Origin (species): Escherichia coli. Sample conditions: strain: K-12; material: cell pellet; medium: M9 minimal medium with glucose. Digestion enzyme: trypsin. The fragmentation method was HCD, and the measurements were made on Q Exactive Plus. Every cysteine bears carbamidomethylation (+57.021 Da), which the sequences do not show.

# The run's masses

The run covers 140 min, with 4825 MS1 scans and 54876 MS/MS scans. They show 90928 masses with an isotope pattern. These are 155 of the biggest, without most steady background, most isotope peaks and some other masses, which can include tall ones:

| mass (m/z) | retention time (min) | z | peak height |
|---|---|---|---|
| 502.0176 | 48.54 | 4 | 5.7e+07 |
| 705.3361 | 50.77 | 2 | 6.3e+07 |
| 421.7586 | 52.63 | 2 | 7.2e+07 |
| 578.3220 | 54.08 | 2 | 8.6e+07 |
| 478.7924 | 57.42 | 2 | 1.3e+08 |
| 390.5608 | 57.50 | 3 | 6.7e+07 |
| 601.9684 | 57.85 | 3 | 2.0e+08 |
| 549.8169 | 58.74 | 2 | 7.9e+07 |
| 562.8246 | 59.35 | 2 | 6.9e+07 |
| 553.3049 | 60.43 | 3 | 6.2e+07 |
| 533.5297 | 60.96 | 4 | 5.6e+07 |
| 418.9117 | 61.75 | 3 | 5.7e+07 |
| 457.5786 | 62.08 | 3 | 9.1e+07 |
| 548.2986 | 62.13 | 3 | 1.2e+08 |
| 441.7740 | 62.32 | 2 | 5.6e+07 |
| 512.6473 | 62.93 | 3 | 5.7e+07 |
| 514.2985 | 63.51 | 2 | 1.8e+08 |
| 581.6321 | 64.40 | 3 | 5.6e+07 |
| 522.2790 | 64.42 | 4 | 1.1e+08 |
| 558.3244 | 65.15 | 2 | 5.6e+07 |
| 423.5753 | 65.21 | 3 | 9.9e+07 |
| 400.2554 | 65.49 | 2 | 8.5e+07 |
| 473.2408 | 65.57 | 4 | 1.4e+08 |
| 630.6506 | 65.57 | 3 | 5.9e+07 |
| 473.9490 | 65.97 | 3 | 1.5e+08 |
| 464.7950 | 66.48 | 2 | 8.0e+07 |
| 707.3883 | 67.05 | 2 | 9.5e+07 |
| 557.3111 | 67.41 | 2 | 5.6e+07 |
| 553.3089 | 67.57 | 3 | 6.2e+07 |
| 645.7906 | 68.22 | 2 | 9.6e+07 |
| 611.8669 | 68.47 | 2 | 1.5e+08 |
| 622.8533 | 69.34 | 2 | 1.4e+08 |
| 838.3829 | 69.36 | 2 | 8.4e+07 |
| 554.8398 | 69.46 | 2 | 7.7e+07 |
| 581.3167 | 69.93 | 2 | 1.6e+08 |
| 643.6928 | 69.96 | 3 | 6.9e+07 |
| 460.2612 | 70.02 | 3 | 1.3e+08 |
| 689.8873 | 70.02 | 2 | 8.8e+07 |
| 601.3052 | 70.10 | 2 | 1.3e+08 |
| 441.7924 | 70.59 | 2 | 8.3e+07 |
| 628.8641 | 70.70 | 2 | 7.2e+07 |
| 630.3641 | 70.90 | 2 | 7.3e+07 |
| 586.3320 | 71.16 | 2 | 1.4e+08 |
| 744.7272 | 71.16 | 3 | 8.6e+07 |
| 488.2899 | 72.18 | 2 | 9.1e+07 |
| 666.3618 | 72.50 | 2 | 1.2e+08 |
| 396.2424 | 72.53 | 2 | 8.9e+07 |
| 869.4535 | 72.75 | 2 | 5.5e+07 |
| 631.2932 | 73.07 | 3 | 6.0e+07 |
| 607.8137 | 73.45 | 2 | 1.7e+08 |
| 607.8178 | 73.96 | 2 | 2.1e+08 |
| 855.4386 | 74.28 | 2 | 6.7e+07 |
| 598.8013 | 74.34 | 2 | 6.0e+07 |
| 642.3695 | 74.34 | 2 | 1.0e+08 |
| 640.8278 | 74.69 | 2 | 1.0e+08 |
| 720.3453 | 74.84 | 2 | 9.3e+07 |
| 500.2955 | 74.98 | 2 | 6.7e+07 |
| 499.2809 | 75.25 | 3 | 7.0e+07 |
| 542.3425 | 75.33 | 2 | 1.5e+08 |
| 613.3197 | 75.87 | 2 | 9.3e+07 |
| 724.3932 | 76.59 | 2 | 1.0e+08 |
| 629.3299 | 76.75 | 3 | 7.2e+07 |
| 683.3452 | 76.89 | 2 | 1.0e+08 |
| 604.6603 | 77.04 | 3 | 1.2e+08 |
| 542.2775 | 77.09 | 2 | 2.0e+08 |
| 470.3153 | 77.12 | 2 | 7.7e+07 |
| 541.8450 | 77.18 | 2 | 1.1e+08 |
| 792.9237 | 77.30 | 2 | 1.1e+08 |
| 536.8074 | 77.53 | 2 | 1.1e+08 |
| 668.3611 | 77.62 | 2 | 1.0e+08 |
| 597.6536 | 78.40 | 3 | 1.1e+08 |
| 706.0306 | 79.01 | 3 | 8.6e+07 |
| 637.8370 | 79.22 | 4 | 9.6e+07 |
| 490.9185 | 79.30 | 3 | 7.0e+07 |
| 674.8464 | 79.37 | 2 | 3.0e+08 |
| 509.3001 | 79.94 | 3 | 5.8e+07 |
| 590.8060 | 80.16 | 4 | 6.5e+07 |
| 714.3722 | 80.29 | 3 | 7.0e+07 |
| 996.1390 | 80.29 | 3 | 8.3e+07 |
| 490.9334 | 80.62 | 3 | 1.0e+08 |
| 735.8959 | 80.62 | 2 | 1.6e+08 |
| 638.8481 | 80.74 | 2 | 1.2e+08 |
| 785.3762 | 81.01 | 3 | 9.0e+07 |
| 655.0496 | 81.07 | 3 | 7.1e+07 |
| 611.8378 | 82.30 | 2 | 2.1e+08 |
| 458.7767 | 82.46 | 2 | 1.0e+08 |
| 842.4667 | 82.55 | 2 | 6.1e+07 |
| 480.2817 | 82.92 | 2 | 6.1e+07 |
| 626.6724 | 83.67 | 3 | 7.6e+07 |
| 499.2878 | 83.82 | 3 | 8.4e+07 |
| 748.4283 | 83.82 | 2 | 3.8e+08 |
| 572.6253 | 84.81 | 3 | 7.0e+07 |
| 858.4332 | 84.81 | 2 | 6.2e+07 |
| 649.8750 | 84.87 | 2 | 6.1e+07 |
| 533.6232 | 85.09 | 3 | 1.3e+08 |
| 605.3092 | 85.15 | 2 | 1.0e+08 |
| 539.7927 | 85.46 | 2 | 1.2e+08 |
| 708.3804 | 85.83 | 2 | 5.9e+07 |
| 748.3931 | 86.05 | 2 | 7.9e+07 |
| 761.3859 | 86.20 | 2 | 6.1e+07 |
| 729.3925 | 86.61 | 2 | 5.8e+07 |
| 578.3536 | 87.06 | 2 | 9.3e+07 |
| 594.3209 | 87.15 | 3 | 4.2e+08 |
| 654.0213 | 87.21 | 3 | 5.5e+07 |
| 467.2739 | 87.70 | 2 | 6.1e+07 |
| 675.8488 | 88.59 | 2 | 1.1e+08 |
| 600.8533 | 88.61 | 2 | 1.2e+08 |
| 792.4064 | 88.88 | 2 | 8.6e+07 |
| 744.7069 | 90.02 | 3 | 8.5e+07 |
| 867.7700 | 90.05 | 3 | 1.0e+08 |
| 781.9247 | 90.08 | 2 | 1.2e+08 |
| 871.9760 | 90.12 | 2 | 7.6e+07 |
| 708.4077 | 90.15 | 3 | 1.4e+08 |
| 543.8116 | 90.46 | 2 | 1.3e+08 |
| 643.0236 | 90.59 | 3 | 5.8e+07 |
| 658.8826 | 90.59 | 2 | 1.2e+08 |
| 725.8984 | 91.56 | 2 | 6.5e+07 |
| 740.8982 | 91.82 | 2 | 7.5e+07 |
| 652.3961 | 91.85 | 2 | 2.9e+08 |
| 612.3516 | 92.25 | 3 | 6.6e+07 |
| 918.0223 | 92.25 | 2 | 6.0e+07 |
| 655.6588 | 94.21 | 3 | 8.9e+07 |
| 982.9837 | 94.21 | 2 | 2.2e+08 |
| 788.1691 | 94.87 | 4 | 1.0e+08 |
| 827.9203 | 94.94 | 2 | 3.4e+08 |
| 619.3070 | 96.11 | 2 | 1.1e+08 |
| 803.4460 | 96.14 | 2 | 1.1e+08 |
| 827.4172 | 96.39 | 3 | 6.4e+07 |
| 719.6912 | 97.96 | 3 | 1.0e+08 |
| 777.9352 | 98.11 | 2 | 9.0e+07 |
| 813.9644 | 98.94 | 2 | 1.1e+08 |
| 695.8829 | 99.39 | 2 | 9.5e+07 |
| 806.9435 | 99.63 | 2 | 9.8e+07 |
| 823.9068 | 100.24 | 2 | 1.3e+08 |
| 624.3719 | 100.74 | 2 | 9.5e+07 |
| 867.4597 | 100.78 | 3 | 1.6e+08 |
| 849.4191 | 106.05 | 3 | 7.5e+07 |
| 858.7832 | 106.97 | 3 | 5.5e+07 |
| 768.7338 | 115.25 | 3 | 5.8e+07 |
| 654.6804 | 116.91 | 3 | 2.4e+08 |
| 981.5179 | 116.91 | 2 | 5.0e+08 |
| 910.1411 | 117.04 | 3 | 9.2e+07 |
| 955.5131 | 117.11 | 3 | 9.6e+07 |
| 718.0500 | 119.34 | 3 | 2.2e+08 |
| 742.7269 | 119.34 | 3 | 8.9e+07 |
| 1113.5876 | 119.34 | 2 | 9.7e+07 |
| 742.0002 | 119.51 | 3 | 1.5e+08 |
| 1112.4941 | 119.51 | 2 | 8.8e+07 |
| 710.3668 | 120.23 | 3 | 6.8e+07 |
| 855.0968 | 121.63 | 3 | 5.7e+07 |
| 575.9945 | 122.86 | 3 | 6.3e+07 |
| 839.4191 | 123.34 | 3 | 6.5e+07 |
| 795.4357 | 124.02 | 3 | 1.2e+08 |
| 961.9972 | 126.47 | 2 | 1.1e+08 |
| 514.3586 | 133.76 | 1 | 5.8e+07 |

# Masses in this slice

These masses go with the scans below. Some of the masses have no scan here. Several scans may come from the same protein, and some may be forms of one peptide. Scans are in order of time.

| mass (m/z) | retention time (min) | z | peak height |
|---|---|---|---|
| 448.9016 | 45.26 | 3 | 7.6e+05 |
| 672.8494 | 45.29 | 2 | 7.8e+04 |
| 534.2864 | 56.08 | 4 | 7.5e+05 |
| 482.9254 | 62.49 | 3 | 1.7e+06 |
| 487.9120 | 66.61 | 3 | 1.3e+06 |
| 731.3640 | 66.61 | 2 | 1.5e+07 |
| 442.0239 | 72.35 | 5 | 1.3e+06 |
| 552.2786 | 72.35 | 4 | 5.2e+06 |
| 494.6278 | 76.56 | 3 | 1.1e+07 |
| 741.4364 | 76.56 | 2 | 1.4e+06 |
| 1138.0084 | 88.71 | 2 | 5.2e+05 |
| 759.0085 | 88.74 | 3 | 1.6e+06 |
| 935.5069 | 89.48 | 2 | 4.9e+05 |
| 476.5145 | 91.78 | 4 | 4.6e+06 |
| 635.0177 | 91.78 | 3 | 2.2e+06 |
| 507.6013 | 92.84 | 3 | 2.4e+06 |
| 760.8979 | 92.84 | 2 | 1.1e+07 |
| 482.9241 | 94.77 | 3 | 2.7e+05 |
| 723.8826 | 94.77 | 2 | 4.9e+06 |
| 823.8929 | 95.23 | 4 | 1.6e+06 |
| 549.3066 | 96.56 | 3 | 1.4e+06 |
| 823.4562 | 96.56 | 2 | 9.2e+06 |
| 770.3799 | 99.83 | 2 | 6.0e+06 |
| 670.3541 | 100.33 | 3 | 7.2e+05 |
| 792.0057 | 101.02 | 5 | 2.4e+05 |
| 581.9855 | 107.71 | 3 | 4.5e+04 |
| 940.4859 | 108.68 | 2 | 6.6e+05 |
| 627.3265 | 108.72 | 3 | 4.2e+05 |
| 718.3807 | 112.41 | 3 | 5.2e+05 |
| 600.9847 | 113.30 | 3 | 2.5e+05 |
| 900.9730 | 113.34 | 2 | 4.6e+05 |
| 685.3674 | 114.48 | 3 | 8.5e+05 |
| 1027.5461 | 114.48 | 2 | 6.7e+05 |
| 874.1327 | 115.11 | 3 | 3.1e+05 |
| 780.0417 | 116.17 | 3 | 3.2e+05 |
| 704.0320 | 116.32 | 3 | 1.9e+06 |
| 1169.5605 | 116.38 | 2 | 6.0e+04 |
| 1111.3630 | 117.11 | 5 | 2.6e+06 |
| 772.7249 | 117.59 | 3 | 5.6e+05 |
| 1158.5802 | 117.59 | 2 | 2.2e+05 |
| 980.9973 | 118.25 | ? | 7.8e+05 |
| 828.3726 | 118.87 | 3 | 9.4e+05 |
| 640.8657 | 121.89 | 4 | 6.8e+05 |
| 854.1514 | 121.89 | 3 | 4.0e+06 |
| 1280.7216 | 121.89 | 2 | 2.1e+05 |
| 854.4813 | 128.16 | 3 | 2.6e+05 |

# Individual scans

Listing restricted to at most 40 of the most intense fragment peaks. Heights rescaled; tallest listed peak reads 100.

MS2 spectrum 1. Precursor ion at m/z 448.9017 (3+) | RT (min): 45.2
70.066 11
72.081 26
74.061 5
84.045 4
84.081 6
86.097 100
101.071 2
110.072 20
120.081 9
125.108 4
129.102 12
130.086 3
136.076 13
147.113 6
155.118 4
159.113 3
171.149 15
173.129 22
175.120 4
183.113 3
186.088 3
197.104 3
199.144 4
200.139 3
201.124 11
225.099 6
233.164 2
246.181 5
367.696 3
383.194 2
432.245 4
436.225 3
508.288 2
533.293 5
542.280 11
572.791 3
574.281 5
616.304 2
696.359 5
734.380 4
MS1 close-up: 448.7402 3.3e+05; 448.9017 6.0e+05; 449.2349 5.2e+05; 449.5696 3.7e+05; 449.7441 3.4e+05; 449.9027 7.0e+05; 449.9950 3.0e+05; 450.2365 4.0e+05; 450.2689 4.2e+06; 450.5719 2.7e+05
Peptide candidates:
* LSSVSHPEYIGR	almost certain
Peak identities: immonium P = 70.066; immonium V = 72.081; immonium E-18 = 84.045; immonium L/I = 86.097; immonium H = 110.072; immonium Y = 136.076; a2 = 173.129; y1 = 175.120; b2-18 = 183.113; internal SH-28 = 197.104; b2 = 201.124; internal SH = 225.099; y6^2 = 367.696; y7^2 = 436.225; y4 = 508.288; y10^2 = 572.791; y11^2 = 616.304; y6 = 734.380

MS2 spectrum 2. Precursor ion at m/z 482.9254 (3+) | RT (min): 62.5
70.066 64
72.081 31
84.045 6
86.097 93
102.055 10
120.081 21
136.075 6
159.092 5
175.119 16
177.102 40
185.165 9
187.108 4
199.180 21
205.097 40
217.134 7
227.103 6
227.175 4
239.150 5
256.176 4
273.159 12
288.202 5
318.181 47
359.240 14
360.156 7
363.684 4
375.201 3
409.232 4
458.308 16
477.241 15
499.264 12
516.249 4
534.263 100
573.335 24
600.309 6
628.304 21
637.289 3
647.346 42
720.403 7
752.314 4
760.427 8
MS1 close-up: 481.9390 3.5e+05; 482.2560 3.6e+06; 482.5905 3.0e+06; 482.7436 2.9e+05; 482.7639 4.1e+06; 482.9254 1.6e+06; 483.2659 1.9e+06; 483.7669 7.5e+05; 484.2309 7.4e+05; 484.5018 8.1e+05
Peptide candidates:
* GVEIGDGFDVVALR	highly likely
Peak identities: immonium V = 72.081; immonium E-18 = 84.045; immonium L/I = 86.097; immonium E = 102.055; immonium F = 120.081; y1 = 175.119; y2 = 288.202; y3 = 359.240; y4 = 458.308
Apparently also in the isolation window: GFLIGGTSGR [z=2] - b2 = 205.097; b3 = 318.181; y5 = 477.241; y6 = 534.263; y7 = 647.346; y8 = 760.427

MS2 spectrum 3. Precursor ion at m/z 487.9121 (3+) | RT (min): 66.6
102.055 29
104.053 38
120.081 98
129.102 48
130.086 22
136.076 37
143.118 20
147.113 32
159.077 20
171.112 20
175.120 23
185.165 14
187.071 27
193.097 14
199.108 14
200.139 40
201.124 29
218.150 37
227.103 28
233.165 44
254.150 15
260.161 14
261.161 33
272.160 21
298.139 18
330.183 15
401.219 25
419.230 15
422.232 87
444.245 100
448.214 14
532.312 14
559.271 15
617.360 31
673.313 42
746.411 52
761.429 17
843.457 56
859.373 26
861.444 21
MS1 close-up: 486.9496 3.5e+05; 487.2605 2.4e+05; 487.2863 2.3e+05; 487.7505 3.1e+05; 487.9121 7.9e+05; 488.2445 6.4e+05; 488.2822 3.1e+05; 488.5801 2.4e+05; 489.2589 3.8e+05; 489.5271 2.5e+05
Peptide candidates:
* FLSALAGENDPEAK	almost certain
Peak identities: immonium E = 102.055; immonium F = 120.081; y1-18 = 129.102; y1-17 = 130.086; y1 = 147.113; internal SA = 159.077; internal GE = 187.071; internal PE-28 = 199.108; y2-18 = 200.139; y2-17 = 201.124; y2 = 218.150; internal PE = 227.103; a2 = 233.165; internal LSA-18 = 254.150; b2 = 261.161; internal LSA = 272.160; internal PEA = 298.139; b3-18 = 330.183; b4-18 = 401.219; b4 = 419.230; y4 = 444.245; b5 = 532.312; y5 = 559.271; y6 = 673.313; y8 = 859.373

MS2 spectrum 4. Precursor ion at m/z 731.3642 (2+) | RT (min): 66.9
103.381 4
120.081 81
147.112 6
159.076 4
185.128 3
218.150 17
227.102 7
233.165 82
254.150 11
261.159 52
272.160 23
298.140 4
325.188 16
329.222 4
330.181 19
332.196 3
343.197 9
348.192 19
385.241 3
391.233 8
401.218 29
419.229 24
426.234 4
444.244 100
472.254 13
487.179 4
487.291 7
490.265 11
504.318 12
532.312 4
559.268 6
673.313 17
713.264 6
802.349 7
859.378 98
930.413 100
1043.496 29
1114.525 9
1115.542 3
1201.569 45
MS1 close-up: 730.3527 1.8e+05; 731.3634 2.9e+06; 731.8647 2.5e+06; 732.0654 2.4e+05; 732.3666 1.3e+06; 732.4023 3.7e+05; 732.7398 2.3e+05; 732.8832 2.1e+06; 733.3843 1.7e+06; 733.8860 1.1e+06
The same neutral mass as scan 3, at another charge and at about the same time. Recurring here: that scan's b4, b5, y1, y2, y4, y5, y6 and y8.
Peptide candidates:
* FLSALAGENDPEAK	almost certain
Peak identities: immonium F = 120.081; y1 = 147.112; internal SA = 159.076; internal AL = 185.128; y2 = 218.150; internal PE = 227.102; a2 = 233.165; internal LSA-18 = 254.150; b2 = 261.159; internal LSA = 272.160; internal PEA = 298.140; b3-18 = 330.181; internal SALA = 343.197; b3 = 348.192; internal LSAL = 385.241; a4 = 391.233; b4-18 = 401.218; b4 = 419.229; y4-18 = 426.234; y4 = 444.244; a5 = 504.318; b5 = 532.312; y5 = 559.268; y6 = 673.313; y7 = 802.349; y8 = 859.378; y9 = 930.413; y10 = 1043.496; y11 = 1114.525; b11 = 1115.542; y12 = 1201.569

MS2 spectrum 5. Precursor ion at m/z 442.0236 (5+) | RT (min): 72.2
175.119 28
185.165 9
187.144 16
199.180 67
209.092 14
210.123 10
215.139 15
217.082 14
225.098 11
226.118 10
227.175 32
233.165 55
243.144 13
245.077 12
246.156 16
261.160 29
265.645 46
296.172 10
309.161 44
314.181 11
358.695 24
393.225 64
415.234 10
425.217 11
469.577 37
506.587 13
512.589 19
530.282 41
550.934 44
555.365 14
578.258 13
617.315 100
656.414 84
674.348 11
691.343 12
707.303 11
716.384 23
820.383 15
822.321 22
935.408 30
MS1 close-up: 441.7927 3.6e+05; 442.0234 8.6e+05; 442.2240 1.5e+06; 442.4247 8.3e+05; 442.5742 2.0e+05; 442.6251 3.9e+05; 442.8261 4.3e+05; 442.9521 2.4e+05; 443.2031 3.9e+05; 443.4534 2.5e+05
Peptide candidates:
* NKAELDEYREELVSHFAR	almost certain
Peak identities: y1 = 175.119; internal DE-28 = 217.082; internal SH = 225.098; b2-17 = 226.118; b2 = 243.144; internal DE = 245.077; y2 = 246.156; y4^2 = 265.645; b3-18 = 296.172; y5^2 = 309.161; b3 = 314.181; y6^2 = 358.695; y3 = 393.225; y7^2 = 415.234; b4-18 = 425.217; y11^3 = 469.577; y12^3 = 512.589; y4 = 530.282; y13^3 = 550.934; internal EYRE = 578.258; y5 = 617.315; y6 = 716.384

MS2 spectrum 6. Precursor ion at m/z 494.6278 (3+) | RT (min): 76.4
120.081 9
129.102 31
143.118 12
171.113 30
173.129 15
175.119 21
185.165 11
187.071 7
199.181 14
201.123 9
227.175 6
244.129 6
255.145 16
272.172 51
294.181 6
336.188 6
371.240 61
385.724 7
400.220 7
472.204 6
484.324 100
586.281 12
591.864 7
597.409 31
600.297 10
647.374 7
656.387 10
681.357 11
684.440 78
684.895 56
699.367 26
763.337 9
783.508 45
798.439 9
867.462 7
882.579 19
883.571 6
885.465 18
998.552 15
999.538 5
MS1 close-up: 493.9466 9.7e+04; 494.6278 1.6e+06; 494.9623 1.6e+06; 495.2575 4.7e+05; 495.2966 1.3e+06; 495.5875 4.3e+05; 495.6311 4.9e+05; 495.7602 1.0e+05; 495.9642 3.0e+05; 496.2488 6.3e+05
Peptide candidates:
* LGEGDKVVSLIVPR	almost certain
Peak identities: a2 = 143.118; b2 = 171.113; internal SL-28 = 173.129; y1 = 175.119; internal GE = 187.071; internal LI-28 = 199.181; internal SL = 201.123; internal LI = 227.175; internal DK = 244.129; y2-17 = 255.145; y2 = 272.172; y3 = 371.240; internal GDKV = 400.220; b5 = 472.204; y4 = 484.324; y11^2 = 591.864; y5 = 597.409; b6 = 600.297; y12-18^2 = 647.374; y12^2 = 656.387; b7-18 = 681.357; y6 = 684.440; y13^2 = 684.895; b7 = 699.367; y7 = 783.508; b8 = 798.439; b9-18 = 867.462; y8 = 882.579; b9 = 885.465; b10 = 998.552

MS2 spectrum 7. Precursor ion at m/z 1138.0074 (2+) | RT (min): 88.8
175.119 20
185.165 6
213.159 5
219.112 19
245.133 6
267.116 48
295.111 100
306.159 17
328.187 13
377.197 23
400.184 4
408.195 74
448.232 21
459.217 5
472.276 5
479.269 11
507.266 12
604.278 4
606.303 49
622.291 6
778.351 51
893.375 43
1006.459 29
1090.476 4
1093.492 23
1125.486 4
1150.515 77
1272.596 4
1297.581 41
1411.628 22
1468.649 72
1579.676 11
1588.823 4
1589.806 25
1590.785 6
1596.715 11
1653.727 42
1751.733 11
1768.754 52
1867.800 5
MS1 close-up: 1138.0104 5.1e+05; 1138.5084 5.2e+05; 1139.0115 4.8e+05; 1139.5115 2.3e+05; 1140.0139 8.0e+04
Peptide candidates:
* YMLVDGQGNFGSIDGDSAAAMR	almost certain
Peak identities: y1 = 175.119; internal LV-28 = 185.165; internal LV = 213.159; internal ML = 245.133; a2 = 267.116; b2 = 295.111; y2 = 306.159; internal LVD = 328.187; y3 = 377.197; internal VDGQ = 400.184; b3 = 408.195; y4 = 448.232; a4 = 479.269; b4 = 507.266; b5-18 = 604.278; y6 = 606.303; b5 = 622.291; y8 = 778.351; y9 = 893.375; y10 = 1006.459; y11 = 1093.492; y12 = 1150.515; y13 = 1297.581; y14 = 1411.628; y15 = 1468.649; y16-17 = 1579.676; y16 = 1596.715; y17 = 1653.727; y18-17 = 1751.733; y18 = 1768.754

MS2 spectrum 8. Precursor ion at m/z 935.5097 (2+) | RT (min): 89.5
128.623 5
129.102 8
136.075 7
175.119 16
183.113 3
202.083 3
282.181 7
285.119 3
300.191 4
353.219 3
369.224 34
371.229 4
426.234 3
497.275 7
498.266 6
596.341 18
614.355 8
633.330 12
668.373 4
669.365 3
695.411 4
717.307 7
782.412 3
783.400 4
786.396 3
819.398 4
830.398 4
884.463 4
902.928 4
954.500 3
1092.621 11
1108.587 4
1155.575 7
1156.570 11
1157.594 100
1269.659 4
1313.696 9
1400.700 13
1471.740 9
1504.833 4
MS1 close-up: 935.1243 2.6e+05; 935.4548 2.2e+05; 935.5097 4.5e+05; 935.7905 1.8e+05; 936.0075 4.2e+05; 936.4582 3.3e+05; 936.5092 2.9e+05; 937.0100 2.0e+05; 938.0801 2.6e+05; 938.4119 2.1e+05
Peptide candidates:
* VTVVASGVPAGLGEPVFDR	almost certain
Peak identities: y1 = 175.119; b2-18 = 183.113; b3-18 = 282.181; b3 = 300.191; internal TVVA = 371.229; b7-18 = 596.341; b7 = 614.355; y5 = 633.330; b8-18 = 695.411; y7 = 819.398; y11 = 1157.594; y13 = 1313.696; y14 = 1400.700; y15 = 1471.740
Apparently also in the isolation window: NSTLSALMPSETSSQISNATNGIEPPR [z=3] - b2 = 202.083; y3 = 369.224; y4 = 498.266; y6 = 668.373; y7 = 782.412; y9 = 954.500; y11 = 1155.575

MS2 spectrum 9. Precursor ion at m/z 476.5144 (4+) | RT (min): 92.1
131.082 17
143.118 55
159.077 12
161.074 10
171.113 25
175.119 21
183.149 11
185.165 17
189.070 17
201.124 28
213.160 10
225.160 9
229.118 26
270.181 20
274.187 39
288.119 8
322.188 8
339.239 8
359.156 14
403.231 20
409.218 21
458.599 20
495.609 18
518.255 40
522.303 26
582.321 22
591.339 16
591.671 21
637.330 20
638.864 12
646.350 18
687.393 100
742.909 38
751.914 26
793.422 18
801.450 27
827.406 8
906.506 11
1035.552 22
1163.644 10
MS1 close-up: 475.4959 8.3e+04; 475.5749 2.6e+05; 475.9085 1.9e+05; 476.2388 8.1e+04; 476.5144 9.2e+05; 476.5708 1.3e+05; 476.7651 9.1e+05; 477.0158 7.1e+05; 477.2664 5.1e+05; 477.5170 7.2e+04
Peptide candidates:
* MGLVEPLKELFKDEVR	almost certain
Peak identities: internal GL-28 = 143.118; a2 = 161.074; internal GL = 171.113; y1 = 175.119; internal LV-28 = 185.165; b2 = 189.070; internal VE-28 = 201.124; internal LV = 213.160; internal VE = 229.118; internal GLV = 270.181; y2 = 274.187; internal PLK = 339.239; y3 = 403.231; y11^3 = 458.599; y4 = 518.255; y9^2 = 582.321; y15^3 = 591.339; y15^3 isotope = 591.671; y10^2 = 638.864; y5 = 646.350; y11^2 = 687.393; y12-18^2 = 742.909; y12^2 = 751.914; y6 = 793.422; y13^2 = 801.450; y7 = 906.506; y8 = 1035.552; y9 = 1163.644

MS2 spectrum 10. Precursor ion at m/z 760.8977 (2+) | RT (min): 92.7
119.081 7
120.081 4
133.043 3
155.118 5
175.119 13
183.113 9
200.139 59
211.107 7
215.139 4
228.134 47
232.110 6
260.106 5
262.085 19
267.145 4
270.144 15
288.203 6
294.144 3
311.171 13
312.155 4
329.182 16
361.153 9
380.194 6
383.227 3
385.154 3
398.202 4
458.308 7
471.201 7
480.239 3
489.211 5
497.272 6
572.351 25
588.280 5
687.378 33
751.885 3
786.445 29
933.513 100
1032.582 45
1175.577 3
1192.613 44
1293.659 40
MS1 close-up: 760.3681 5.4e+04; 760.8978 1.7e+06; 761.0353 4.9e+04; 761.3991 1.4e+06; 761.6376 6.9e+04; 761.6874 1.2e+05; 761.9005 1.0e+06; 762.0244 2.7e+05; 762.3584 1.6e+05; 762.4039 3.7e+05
Peptide candidates:
* NLTCVFVDNGLLR	almost certain
Peak identities: immonium F = 120.081; immonium C(cam) = 133.043; y1 = 175.119; a2 = 200.139; b2-17 = 211.107; internal LT = 215.139; b2 = 228.134; internal CV-28 = 232.110; internal CV = 260.106; internal TC = 262.085; y2 = 288.203; b3-18 = 311.171; b3-17 = 312.155; b3 = 329.182; internal TCV = 361.153; y4 = 458.308; b4-18 = 471.201; b4 = 489.211; y5 = 572.351; b5 = 588.280; y6 = 687.378; prec-18^2 = 751.885; y7 = 786.445; y8 = 933.513; y9 = 1032.582; y10-17 = 1175.577; y10 = 1192.613; y11 = 1293.659

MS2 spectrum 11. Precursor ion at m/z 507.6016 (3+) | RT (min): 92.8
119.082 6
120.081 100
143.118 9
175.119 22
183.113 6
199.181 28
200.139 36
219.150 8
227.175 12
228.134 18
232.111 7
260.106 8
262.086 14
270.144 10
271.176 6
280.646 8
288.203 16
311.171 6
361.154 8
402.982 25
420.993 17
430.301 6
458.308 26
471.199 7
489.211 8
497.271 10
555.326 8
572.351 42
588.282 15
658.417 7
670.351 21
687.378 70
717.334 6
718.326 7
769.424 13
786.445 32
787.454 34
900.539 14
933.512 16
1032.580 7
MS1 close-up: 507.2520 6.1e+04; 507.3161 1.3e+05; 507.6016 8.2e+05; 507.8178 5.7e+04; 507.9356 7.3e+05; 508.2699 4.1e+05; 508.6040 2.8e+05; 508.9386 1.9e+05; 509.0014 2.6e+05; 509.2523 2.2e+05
The same neutral mass as scan 10, at another charge and at about the same time. Recurring here: that scan's y1, y2, y4, y5, y6, y7, y8 and y9.
Peptide candidates:
* NLTCVFVDNGLLR	almost certain
Peak identities: immonium F = 120.081; y1 = 175.119; internal LL-28 = 199.181; a2 = 200.139; internal LL = 227.175; b2 = 228.134; internal CV-28 = 232.111; internal CV = 260.106; internal TC = 262.086; y2-17 = 271.176; y2 = 288.203; b3-18 = 311.171; internal TCV = 361.154; y4 = 458.308; b4-18 = 471.199; b4 = 489.211; y5-17 = 555.326; y5 = 572.351; b5 = 588.282; y6-17 = 670.351; y6 = 687.378; b6-18 = 717.334; b6-17 = 718.326; y7-17 = 769.424; y7 = 786.445; y8 = 933.512; y9 = 1032.580

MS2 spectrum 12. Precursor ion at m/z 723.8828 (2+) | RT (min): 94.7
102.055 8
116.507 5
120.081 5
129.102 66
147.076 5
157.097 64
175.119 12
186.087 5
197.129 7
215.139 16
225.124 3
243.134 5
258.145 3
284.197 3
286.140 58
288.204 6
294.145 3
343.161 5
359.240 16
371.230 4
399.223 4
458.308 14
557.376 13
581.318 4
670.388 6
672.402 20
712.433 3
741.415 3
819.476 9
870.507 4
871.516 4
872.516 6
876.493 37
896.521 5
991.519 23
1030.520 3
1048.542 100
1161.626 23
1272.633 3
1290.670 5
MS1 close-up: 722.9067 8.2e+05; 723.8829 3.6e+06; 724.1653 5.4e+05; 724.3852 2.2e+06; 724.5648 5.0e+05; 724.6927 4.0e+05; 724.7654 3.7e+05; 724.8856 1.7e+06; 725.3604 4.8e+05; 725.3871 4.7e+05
The same neutral mass as scan 2, at another charge, but 32 min later. Shared peaks include that scan's y1, y2, y3 and y4.
Peptide candidates:
* GVEIGDGFDVVALR	almost certain
Peak identities: immonium E = 102.055; immonium F = 120.081; a2 = 129.102; b2 = 157.097; y1 = 175.119; internal EI-28 = 215.139; internal EI-18 = 225.124; internal EI = 243.134; a3 = 258.145; internal VAL = 284.197; b3 = 286.140; y2 = 288.204; internal IGDG = 343.161; y3 = 359.240; a4 = 371.230; b4 = 399.223; y4 = 458.308; y5 = 557.376; y11^2 = 581.318; y6 = 672.402; y7 = 819.476; y8 = 876.493; y9 = 991.519; y10 = 1048.542; y11 = 1161.626; y12 = 1290.670

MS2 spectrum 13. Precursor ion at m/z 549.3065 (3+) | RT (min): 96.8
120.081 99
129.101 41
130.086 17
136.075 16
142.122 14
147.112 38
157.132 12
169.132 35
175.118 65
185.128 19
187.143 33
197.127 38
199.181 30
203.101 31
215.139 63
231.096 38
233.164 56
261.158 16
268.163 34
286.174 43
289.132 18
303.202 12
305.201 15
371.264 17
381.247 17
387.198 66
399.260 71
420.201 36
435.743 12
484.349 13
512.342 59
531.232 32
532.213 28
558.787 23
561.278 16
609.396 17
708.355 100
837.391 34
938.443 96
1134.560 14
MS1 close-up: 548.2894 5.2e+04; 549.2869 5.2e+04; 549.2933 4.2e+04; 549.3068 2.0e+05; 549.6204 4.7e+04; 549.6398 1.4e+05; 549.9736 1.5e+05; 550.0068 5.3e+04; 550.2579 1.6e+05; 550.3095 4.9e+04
Peptide candidates:
* ITAILPVTEFEEGVK	almost certain
Peak identities: immonium F = 120.081; y1-18 = 129.101; y1-17 = 130.086; y1 = 147.112; internal AI-28 = 157.132; internal AI = 185.128; a2 = 187.143; b2-18 = 197.127; internal TE-28 = 203.101; b2 = 215.139; internal TE = 231.096; b3-18 = 268.163; b3 = 286.174; y3 = 303.202; a4 = 371.264; b4-18 = 381.247; b4 = 399.260; a5 = 484.349; b5 = 512.342; y10-18^2 = 558.787; y5 = 561.278; b6 = 609.396; y6 = 708.355; y7 = 837.391; y8 = 938.443; y10 = 1134.560

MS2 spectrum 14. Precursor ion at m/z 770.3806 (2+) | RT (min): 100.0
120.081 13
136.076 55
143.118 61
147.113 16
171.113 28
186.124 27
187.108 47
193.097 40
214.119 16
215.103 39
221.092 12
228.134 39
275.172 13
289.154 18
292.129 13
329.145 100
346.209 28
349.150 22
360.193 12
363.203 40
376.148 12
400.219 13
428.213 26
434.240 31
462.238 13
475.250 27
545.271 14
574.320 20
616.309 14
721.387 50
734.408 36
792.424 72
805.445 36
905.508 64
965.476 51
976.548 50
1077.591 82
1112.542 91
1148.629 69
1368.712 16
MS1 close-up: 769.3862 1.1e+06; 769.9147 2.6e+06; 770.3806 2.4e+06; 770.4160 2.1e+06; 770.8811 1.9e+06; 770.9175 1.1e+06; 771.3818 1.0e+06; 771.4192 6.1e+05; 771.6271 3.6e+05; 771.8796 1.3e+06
Peptide candidates:
* DVNVFCAPYDLVK	almost certain
Peak identities: immonium F = 120.081; immonium Y = 136.076; y1 = 147.113; a2 = 187.108; b2 = 215.103; b3 = 329.145; internal PYD = 376.148; a4 = 400.219; b4 = 428.213; y6 = 734.408; y7 = 805.445; y8 = 965.476; y9 = 1112.542
Apparently also in the isolation window: GIGYATALAFVEAGAK [z=2] - b2 = 171.113; b3 = 228.134; y3 = 275.172; y4 = 346.209; b5 = 462.238; y5 = 475.250; y6 = 574.320; y7 = 721.387; y8 = 792.424; y9 = 905.508; y10 = 976.548; y11 = 1077.591; y12 = 1148.629; y14 = 1368.712

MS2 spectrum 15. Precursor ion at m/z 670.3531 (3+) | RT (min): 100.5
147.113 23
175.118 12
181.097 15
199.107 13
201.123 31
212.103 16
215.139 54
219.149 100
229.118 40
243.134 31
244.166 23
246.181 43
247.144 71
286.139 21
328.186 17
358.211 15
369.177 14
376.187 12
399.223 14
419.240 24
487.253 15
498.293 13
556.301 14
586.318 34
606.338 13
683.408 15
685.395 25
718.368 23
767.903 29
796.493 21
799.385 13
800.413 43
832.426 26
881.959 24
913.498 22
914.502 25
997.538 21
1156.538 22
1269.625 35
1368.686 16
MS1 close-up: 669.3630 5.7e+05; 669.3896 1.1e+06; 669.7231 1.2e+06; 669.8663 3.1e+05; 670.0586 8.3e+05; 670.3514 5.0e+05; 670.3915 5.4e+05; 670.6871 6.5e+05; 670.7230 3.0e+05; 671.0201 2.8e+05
Peptide candidates:
* VFVEVFDEEALKLEDVK	highly likely
Peak identities: y1 = 147.113; a2 = 219.149; y2 = 246.181; b2 = 247.144; internal VEV = 328.186; internal FVE = 376.187; y12^2 = 718.368; y13^2 = 767.903; y14^2 = 832.426; y15^2 = 881.959
Apparently also in the isolation window: LKDGVGLLPTVLDVVENPK [z=3] - y2 = 244.166; y3 = 358.211; y4 = 487.253; y5 = 586.318; b7 = 683.408; b8 = 796.493; y7 = 800.413; y8 = 913.498

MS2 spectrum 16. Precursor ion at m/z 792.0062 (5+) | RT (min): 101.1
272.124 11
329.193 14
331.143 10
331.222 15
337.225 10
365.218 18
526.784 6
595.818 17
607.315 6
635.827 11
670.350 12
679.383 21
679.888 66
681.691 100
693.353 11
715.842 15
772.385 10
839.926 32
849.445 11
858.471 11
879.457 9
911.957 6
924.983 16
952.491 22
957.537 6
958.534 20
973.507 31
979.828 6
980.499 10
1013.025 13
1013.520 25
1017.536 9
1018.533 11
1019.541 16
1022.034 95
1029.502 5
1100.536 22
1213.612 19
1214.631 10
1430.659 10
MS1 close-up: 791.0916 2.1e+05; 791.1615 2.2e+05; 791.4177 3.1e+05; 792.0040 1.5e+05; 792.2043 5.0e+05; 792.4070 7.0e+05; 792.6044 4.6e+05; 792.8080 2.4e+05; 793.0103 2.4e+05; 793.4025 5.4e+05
Peptide candidates:
* VTTFGESHGLALGCIVDGVPPGIPLTEADLQHDLDRR	highly likely
Peak identities: internal VDG = 272.124; internal LGC = 331.143; y2 = 331.222; internal PPGI = 365.218; y8^2 = 526.784; b12^2 = 607.315; b13^2 = 635.827; y18^3 = 681.691; b14^2 = 715.842; b15^2 = 772.385; y14^2 = 839.926; y16^2 = 924.983; y17^2 = 973.507; y18-18^2 = 1013.025; y18-17^2 = 1013.520; y18^2 = 1022.034; b10 = 1029.502; b11 = 1100.536; b12 = 1213.612; b14 = 1430.659

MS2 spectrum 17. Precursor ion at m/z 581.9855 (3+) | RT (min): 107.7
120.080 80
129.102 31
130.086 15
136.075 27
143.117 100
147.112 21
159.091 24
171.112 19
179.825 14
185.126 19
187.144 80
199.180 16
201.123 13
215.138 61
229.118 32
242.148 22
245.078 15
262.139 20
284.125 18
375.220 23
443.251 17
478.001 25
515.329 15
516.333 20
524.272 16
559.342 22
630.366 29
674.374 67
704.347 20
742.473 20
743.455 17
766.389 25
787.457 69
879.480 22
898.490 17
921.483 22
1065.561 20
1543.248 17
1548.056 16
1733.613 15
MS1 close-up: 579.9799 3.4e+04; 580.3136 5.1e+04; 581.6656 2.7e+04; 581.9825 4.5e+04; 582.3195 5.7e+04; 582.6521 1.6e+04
Peptide candidates:
* AVTLLDESQLDALLDK	highly likely
Peak identities: y1-18 = 129.102; y1-17 = 130.086; a2 = 143.117; y1 = 147.112; b2 = 171.112; y2 = 262.139; y3 = 375.220; internal TLLD = 443.251; y5 = 559.342; y6 = 674.374; y7 = 787.457; y8-17 = 898.490

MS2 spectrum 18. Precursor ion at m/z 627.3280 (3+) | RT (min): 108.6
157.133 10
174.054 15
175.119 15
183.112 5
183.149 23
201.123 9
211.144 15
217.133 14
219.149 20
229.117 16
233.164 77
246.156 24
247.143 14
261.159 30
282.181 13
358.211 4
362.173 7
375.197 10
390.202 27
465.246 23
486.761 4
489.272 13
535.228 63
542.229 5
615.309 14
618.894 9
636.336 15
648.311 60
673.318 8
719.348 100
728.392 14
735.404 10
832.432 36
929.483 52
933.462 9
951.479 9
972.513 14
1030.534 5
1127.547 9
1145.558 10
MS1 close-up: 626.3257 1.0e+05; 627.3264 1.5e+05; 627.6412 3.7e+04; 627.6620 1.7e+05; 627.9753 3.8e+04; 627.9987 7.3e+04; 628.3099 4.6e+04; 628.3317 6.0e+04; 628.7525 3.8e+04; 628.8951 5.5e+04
Peptide candidates:
* FIEVFVDTPLAICEAR	almost certain
Peak identities: y1 = 175.119; internal PL-28 = 183.149; internal EV-28 = 201.123; internal PL = 211.144; internal VF-28 = 219.149; internal EV = 229.117; a2 = 233.164; y2 = 246.156; internal VF = 247.143; b2 = 261.159; internal PLA = 282.181; y3 = 375.197; b3 = 390.202; y8^2 = 465.246; b4 = 489.272; y4 = 535.228; b5 = 636.336; y5 = 648.311; y6 = 719.348; b6 = 735.404; y7 = 832.432; y8 = 929.483; b8-18 = 933.462; b8 = 951.479; y9 = 1030.534; y10-18 = 1127.547; y10 = 1145.558

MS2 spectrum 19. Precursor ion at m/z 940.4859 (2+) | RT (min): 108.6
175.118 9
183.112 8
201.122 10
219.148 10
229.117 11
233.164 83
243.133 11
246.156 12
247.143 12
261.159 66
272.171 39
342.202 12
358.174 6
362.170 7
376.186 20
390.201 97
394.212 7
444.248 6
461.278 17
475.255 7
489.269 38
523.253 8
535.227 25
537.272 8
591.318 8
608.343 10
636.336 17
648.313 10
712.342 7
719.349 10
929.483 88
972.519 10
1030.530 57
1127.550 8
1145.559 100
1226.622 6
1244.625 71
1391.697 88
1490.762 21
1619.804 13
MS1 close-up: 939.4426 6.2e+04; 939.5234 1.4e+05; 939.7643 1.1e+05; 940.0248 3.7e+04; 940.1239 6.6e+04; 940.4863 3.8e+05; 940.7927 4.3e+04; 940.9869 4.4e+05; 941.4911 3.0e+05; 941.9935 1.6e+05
Same neutral mass as scan 18, at another charge and at about the same time. Shared peaks include that scan's y1, y2, y4, y5, y6, y8, y9 and y10.
Peptide candidates:
* FIEVFVDTPLAICEAR	almost certain
Peak identities: y1 = 175.118; internal EV-28 = 201.122; internal VF-28 = 219.148; internal EV = 229.117; a2 = 233.164; internal IE = 243.133; y2 = 246.156; internal VF = 247.143; b2 = 261.159; internal IEV = 342.202; y3-17 = 358.174; internal FVD = 362.170; internal EVF = 376.186; b3 = 390.201; a4 = 461.278; internal EVFV = 475.255; b4 = 489.269; y4 = 535.227; a5 = 608.343; b5 = 636.336; y5 = 648.313; y6 = 719.349; y8 = 929.483; y9 = 1030.530; y10-18 = 1127.550; y10 = 1145.559; y11-18 = 1226.622; y11 = 1244.625; y12 = 1391.697; y13 = 1490.762; y14 = 1619.804

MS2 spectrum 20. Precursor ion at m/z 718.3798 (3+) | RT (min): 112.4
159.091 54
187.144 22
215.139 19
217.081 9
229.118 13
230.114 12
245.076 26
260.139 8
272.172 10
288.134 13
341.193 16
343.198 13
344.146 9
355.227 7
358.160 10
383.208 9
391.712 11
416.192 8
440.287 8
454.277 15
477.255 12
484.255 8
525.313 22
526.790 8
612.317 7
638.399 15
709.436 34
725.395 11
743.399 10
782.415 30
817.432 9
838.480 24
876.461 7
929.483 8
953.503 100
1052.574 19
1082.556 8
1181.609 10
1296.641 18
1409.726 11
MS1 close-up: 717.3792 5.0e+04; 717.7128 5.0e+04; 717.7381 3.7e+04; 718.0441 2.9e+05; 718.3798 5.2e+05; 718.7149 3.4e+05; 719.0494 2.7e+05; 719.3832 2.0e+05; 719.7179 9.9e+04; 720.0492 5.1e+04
Peptide candidates: no peptide assigned

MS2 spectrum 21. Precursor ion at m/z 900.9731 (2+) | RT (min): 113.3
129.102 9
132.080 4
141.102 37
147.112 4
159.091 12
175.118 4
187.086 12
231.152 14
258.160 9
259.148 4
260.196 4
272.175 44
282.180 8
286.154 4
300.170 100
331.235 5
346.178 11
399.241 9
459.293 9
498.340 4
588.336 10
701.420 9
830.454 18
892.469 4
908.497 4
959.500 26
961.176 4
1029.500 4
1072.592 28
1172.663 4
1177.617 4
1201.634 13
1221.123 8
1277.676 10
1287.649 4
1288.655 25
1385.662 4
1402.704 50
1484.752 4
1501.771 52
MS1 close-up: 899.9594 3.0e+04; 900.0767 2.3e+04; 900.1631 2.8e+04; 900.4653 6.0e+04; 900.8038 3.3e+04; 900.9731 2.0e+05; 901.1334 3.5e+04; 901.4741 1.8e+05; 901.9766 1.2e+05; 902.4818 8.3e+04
Peptide candidates:
* IWVNSELEEIEQALK	almost certain
Peak identities: y1-18 = 129.102; y1 = 147.112; immonium W = 159.091; internal WV-28 = 258.160; y2 = 260.196; a2 = 272.175; internal WV = 286.154; b2 = 300.170; y3 = 331.235; b3 = 399.241; y4 = 459.293; y5 = 588.336; y6 = 701.420; y7 = 830.454; prec-17^2 = 892.469; y8 = 959.500; y9 = 1072.592; y10 = 1201.634; y11 = 1288.655; y12-17 = 1385.662; y12 = 1402.704; y13-17 = 1484.752; y13 = 1501.771

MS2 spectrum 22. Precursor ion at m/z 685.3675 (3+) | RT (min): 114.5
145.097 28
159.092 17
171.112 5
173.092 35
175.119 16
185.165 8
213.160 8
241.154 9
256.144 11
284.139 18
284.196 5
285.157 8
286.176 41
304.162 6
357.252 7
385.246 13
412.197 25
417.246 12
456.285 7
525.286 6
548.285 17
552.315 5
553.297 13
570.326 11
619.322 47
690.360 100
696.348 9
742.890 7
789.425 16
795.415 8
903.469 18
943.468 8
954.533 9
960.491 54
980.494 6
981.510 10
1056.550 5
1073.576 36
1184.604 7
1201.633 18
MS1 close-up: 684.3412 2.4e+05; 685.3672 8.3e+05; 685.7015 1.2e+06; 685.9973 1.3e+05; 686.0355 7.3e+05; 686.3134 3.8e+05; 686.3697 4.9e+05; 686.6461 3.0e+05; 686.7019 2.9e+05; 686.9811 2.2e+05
Peptide candidates:
* TALVANPWQLGNVAAMLER	almost certain
Peak identities: a2 = 145.097; immonium W = 159.092; internal VA = 171.112; b2 = 173.092; y1 = 175.119; internal LV-28 = 185.165; internal LV = 213.160; internal PW-28 = 256.144; internal PW = 284.139; internal ALV = 284.196; internal VAN = 285.157; b3 = 286.176; y2 = 304.162; a4 = 357.252; b4 = 385.246; internal PWQ = 412.197; y3 = 417.246; b5 = 456.285; y4 = 548.285; b6-18 = 552.315; b6-17 = 553.297; b6 = 570.326; y5 = 619.322; y6 = 690.360; internal PWQLGN = 696.348; y13^2 = 742.890; y7 = 789.425; y8 = 903.469; y9-17 = 943.468; y9 = 960.491; b9 = 981.510; y10-17 = 1056.550; y10 = 1073.576; y11-17 = 1184.604; y11 = 1201.633

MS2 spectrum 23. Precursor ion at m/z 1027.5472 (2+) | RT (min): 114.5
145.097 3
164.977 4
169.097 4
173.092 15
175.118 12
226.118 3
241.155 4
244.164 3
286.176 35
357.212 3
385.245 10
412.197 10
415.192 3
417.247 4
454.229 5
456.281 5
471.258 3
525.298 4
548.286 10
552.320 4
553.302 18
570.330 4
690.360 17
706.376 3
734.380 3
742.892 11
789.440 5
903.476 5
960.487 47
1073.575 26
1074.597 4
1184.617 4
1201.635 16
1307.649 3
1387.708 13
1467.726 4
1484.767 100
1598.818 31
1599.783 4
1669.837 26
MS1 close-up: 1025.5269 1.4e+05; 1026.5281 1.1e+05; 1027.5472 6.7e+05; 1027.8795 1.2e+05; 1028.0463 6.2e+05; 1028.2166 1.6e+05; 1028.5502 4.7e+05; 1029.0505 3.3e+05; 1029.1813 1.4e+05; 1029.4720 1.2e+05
Same neutral mass as scan 22, in a different charge state and at about the same time. The peaks in common include scan 22's y4, y6, y7, y8, y9, y10, y11 and y13^2.
Peptide candidates:
* TALVANPWQLGNVAAMLER	almost certain
Peak identities: a2 = 145.097; b2 = 173.092; y1 = 175.118; b3 = 286.176; b4 = 385.245; internal PWQ = 412.197; y3 = 417.247; b5 = 456.281; y4 = 548.286; b6-18 = 552.320; b6-17 = 553.302; b6 = 570.330; y6 = 690.360; y13-17^2 = 734.380; y13^2 = 742.892; y7 = 789.440; y8 = 903.476; y9 = 960.487; y10 = 1073.575; y11-17 = 1184.617; y11 = 1201.635; y12 = 1387.708; y13-17 = 1467.726; y13 = 1484.767; y14 = 1598.818; y15 = 1669.837

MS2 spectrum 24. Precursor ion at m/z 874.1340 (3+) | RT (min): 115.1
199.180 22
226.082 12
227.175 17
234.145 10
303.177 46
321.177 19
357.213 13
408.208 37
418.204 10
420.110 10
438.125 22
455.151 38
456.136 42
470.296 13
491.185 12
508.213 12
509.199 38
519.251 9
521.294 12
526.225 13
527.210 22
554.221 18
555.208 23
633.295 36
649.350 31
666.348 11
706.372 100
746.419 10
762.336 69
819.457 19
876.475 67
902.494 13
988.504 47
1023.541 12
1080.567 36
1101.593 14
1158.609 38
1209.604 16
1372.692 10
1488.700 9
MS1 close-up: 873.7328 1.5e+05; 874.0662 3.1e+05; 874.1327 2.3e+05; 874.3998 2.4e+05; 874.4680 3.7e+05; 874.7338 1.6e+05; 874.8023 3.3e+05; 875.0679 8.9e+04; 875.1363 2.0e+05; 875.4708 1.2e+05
Peptide candidates:
* ILSGVFEGVTTGTSIGLLIENTDQR	almost certain
Peak identities: a2 = 199.180; b2 = 227.175; y2 = 303.177; internal LSGV = 357.213; y3 = 418.204; b5 = 470.296; y4 = 519.251; y5 = 633.295; y6 = 762.336; b9 = 902.494; y8 = 988.504; y9 = 1101.593; y10 = 1158.609

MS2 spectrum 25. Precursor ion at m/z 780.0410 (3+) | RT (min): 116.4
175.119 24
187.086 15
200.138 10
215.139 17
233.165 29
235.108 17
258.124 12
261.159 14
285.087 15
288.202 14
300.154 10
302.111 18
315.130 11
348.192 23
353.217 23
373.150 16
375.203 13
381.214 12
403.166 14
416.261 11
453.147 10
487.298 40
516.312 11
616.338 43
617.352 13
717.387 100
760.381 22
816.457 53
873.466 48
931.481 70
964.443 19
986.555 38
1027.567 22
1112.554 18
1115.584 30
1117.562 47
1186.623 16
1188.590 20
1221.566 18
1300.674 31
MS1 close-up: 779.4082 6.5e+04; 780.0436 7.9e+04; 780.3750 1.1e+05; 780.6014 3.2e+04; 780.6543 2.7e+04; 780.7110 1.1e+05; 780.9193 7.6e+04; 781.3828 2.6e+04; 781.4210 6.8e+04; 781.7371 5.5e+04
Peptide candidates:
* ELGVYCELWAWDVTEAQIR	almost certain
Peak identities: y1 = 175.119; a2 = 215.139; internal WA = 258.124; y2 = 288.202; b3 = 300.154; internal WD = 302.111; internal AWD = 373.150; b4-18 = 381.214; internal CEL = 403.166; y3 = 416.261; y4 = 487.298; y5 = 616.338; y6 = 717.387; y7 = 816.457; y8 = 931.481; b8 = 964.443; y9 = 1117.562; y10 = 1188.590; b10 = 1221.566
Apparently also in the isolation window: FLNAEIIEDILDR [z=2] - b2 = 261.159; b3 = 375.203; y4 = 516.312; y6 = 760.381; y7 = 873.466; y8 = 986.555; y10 = 1186.623; y11 = 1300.674

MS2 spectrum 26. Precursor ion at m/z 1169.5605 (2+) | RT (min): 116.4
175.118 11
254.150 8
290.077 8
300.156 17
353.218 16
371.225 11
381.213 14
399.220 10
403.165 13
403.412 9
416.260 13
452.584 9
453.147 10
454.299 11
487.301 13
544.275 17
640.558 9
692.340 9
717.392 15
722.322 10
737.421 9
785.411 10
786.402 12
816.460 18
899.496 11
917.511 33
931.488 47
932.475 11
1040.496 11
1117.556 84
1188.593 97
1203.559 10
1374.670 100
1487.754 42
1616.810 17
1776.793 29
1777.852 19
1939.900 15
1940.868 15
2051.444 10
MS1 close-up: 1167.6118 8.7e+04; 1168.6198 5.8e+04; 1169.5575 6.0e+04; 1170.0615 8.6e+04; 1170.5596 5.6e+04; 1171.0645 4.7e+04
The same neutral mass as scan 25, at another charge and at about the same time. Recurring here: scan 25's y1, y3, y4, y6, y7, y8, y9 and y10.
Peptide candidates:
* ELGVYCELWAWDVTEAQIR	almost certain
Peak identities: y1 = 175.118; b3 = 300.156; b4-18 = 381.213; b4 = 399.220; internal CEL = 403.165; y3 = 416.260; internal YCE = 453.147; y4 = 487.301; b5-18 = 544.275; y6 = 717.392; b6 = 722.322; y7 = 816.460; y8 = 931.488; y9 = 1117.556; y10 = 1188.593; b10-18 = 1203.559; y11 = 1374.670; y12 = 1487.754; y13 = 1616.810; y15 = 1939.900

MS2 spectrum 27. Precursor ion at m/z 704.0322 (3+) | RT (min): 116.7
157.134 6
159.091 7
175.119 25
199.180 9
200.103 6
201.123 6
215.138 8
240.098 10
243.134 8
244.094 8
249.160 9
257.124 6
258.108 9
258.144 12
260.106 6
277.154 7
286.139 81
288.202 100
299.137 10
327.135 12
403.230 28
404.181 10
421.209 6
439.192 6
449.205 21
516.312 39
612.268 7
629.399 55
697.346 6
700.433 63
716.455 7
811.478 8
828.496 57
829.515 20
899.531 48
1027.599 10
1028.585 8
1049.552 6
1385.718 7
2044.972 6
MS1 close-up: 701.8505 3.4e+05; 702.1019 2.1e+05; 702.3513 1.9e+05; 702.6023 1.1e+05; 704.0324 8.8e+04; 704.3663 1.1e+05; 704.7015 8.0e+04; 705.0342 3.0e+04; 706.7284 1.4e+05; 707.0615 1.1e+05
Peptide candidates:
* DGLYYLTEQQAQAILDLR	almost certain
Peak identities: y1 = 175.119; internal QA = 200.103; internal LT = 215.138; internal EQ-18 = 240.098; internal LY-28 = 249.160; internal QQ = 257.124; internal EQ = 258.108; a3 = 258.144; internal LY = 277.154; b3 = 286.139; y2 = 288.202; internal YY-28 = 299.137; internal YY = 327.135; y3 = 403.230; a4 = 421.209; b4 = 449.205; y4 = 516.312; b5 = 612.268; y5 = 629.399; y6 = 700.433; y7-17 = 811.478; y7 = 828.496; y8 = 899.531; y9 = 1027.599; y12 = 1385.718

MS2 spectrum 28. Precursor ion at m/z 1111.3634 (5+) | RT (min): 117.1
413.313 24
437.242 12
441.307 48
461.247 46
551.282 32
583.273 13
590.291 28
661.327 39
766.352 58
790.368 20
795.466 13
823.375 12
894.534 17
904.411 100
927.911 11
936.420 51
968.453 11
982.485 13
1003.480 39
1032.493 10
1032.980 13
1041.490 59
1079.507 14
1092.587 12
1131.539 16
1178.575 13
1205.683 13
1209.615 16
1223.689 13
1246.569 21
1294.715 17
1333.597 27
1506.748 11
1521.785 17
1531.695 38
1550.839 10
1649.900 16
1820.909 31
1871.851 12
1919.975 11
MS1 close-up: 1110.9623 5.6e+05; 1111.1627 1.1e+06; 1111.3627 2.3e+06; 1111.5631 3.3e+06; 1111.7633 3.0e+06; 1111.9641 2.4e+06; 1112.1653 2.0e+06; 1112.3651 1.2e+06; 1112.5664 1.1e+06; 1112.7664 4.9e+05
Peptide candidates: unknown

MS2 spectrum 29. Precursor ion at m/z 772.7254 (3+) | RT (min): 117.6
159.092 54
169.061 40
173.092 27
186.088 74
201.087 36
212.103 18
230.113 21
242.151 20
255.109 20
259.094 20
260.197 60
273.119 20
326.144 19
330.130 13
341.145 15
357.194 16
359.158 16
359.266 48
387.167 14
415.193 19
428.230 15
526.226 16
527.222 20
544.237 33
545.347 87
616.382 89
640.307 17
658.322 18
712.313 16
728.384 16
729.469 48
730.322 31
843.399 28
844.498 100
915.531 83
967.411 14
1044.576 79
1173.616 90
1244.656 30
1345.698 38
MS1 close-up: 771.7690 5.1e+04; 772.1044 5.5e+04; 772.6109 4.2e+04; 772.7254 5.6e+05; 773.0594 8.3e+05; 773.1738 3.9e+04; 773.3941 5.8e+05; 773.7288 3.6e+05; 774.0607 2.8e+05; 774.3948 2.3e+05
Peptide candidates:
* GQSAAEWLQTAEEADIAWVLK	almost certain
Peak identities: immonium W = 159.092; b2-17 = 169.061; internal TA = 173.092; b2 = 186.088; internal AE = 201.087; internal QT-18 = 212.103; internal QT = 230.113; internal LQ = 242.151; b3-18 = 255.109; internal EE = 259.094; y2 = 260.197; b3 = 273.119; b4-18 = 326.144; internal AEE = 330.130; internal AWV = 357.194; internal SAAE = 359.158; y3 = 359.266; internal AEW = 387.167; b5 = 415.193; internal WLQ = 428.230; b6-18 = 526.226; b6 = 544.237; y4 = 545.347; y5 = 616.382; b7-18 = 712.313; y13-18^2 = 728.384; y6 = 729.469; b7 = 730.322; b8 = 843.399; y7 = 844.498; y8 = 915.531; y9 = 1044.576; y10 = 1173.616; y11 = 1244.656; y12 = 1345.698

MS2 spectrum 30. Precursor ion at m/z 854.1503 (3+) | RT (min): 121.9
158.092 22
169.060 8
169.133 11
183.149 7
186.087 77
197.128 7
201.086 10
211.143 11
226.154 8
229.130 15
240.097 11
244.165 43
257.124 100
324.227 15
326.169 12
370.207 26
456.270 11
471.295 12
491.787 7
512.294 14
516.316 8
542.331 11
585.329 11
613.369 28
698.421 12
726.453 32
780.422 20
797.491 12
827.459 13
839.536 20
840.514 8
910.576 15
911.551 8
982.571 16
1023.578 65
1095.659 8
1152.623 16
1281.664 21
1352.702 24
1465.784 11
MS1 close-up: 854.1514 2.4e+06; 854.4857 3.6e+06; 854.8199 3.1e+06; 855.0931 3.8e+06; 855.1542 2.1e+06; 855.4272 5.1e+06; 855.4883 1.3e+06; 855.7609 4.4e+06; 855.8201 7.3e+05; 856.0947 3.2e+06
Peptide candidates:
* NAALPILFAALLAEEPVEIQNVPK	almost certain
Peak identities: a2 = 158.092; b2-17 = 169.060; internal PV-28 = 169.133; internal LP-28 = 183.149; b2 = 186.087; internal PV = 197.128; internal AE = 201.086; internal LP = 211.143; y2-18 = 226.154; a3 = 229.130; b3-17 = 240.097; y2 = 244.165; b3 = 257.124; internal LPI = 324.227; internal EPV = 326.169; b4 = 370.207; internal PILF = 471.295; y9^2 = 512.294; internal PILFA = 542.331; y5 = 585.329; internal PILFAA = 613.369; y6 = 698.421; y7 = 827.459; b10 = 982.571; y9 = 1023.578; b11 = 1095.659; y10 = 1152.623; y11 = 1281.664; y12 = 1352.702; y13 = 1465.784

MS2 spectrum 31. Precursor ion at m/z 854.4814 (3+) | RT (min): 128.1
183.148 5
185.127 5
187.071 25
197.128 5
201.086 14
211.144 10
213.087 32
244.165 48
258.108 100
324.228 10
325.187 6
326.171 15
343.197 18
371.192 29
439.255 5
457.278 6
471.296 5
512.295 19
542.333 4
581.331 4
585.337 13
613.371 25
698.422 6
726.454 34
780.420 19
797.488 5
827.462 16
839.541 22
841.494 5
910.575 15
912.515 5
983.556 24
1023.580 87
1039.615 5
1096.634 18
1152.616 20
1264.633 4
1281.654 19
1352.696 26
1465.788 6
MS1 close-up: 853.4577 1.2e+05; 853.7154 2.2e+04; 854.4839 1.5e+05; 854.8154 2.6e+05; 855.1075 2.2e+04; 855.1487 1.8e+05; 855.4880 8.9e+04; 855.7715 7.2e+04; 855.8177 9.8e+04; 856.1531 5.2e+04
Relative to scan 30, this peptide measures about 0.99 Da heavier. Recurring here: that scan's y6, y7, y9, y9^2, y10, y11, y12 and y13. Moved by the same mass: scan 30's b4 to 371.192, b10 to 983.556, b11 to 1096.634.
Peptide candidates:
* N(+0.98)AALPILFAALLAEEPVEIQNVPK	almost certain
Peak identities: internal LP-28 = 183.148; internal AL = 185.127; b2 = 187.071; internal PV = 197.128; internal AE = 201.086; internal LP = 211.144; y2 = 244.165; b3 = 258.108; internal LPI = 324.228; internal EPV = 326.171; a4 = 343.197; b4 = 371.192; internal PVEI = 439.255; y4 = 457.278; internal PILF = 471.296; y9^2 = 512.295; internal PILFA = 542.333; b6 = 581.331; y5 = 585.337; internal PILFAA = 613.371; y6 = 698.422; y7 = 827.462; b8 = 841.494; b9 = 912.515; b10 = 983.556; y9 = 1023.580; b11 = 1096.634; y10 = 1152.616; y11-17 = 1264.633; y11 = 1281.654; y12 = 1352.696; y13 = 1465.788

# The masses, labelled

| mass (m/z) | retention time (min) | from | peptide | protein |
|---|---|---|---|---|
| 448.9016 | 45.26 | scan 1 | LSSVSHPEYIGR | ybiB |
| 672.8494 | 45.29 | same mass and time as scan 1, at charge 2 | LSSVSHPEYIGR | ybiB |
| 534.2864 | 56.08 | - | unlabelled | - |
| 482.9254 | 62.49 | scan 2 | GVEIGDGFDVVALR | aroC |
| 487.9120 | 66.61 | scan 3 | FLSALAGENDPEAK | guaA |
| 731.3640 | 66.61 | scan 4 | FLSALAGENDPEAK | guaA |
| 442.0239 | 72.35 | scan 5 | NKAELDEYREELVSHFAR | zapG |
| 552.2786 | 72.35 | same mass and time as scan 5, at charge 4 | NKAELDEYREELVSHFAR | zapG |
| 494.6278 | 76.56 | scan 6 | LGEGDKVVSLIVPR | gyrA |
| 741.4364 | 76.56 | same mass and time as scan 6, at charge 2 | LGEGDKVVSLIVPR | gyrA |
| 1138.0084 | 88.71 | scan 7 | YMLVDGQGNFGSIDGDSAAAMR | gyrA |
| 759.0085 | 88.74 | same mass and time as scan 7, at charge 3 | YMLVDGQGNFGSIDGDSAAAMR | gyrA |
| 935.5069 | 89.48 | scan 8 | VTVVASGVPAGLGEPVFDR | aroC |
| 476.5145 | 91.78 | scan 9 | MGLVEPLKELFKDEVR | guaA |
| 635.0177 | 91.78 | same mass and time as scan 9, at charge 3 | MGLVEPLKELFKDEVR | guaA |
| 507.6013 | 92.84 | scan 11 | NLTCVFVDNGLLR | guaA |
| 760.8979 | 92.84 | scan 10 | NLTCVFVDNGLLR | guaA |
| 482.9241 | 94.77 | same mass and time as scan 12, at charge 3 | GVEIGDGFDVVALR | aroC |
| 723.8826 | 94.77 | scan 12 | GVEIGDGFDVVALR | aroC |
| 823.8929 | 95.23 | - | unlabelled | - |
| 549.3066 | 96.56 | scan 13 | ITAILPVTEFEEGVK | gyrA |
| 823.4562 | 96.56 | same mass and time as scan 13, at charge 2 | ITAILPVTEFEEGVK | gyrA |
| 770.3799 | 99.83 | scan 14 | DVNVFCAPYDLVK | murA |
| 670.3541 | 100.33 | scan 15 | VFVEVFDEEALKLEDVK | guaA |
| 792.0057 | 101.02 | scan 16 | VTTFGESHGLALGCIVDGVPPGIPLTEADLQHDLDRR | aroC |
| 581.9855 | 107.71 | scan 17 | AVTLLDESQLDALLDK | helD |
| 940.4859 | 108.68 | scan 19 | FIEVFVDTPLAICEAR | cysC |
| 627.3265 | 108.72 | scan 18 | FIEVFVDTPLAICEAR | cysC |
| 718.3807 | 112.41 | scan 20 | unlabelled | - |
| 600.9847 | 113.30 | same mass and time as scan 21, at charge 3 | IWVNSELEEIEQALK | rsmH |
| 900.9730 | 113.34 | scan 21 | IWVNSELEEIEQALK | rsmH |
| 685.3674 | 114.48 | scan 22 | TALVANPWQLGNVAAMLER | gyrA |
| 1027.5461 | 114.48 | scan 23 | TALVANPWQLGNVAAMLER | gyrA |
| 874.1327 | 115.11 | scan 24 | ILSGVFEGVTTGTSIGLLIENTDQR | aroC |
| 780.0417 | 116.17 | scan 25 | ELGVYCELWAWDVTEAQIR | guaA |
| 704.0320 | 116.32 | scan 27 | DGLYYLTEQQAQAILDLR | gyrA |
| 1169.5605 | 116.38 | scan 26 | ELGVYCELWAWDVTEAQIR | guaA |
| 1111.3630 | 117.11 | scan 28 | unlabelled | - |
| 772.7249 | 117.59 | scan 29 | GQSAAEWLQTAEEADIAWVLK | rsmH |
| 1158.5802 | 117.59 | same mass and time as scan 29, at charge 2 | GQSAAEWLQTAEEADIAWVLK | rsmH |
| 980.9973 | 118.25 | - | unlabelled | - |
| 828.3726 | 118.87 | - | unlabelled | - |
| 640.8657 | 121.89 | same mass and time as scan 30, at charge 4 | NAALPILFAALLAEEPVEIQNVPK | murA |
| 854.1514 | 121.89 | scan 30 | NAALPILFAALLAEEPVEIQNVPK | murA |
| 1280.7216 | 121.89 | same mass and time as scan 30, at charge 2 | NAALPILFAALLAEEPVEIQNVPK | murA |
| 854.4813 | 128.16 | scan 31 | N(+0.98)AALPILFAALLAEEPVEIQNVPK | murA |

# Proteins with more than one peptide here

- Scans 2, 8, 12, 16 and 24: 4 peptides of Chorismate synthase (aroC, P63610). These scans cover residues 12-48, 67-91, 207-225 and 242-255 of its 361 residues.
- Scans 3, 4, 9, 10, 11, 15, 25 and 26: 5 peptides of GMP synthase [glutamine-hydrolyzing] (guaA, P04079). These scans cover residues 29-47, 254-266, 294-307, 314-330 and 370-385 of its 525 residues.
- Scans 6, 7, 13, 22, 23 and 27: 5 peptides of DNA gyrase subunit A (gyrA, P0AES4). These scans cover residues 100-121, 408-426, 445-462, 631-645 and 726-739 of its 875 residues.
- Scans 14, 30 and 31: 2 peptides of UDP-N-acetylglucosamine 1-carboxyvinyltransferase (murA, P0A749). These scans cover residues 23-46 and 76-88 of its 419 residues.
- Scans 21 and 29: 2 peptides of Ribosomal RNA small subunit methyltransferase H (rsmH, P60391). These scans cover residues 133-153 and 210-224 of its 313 residues.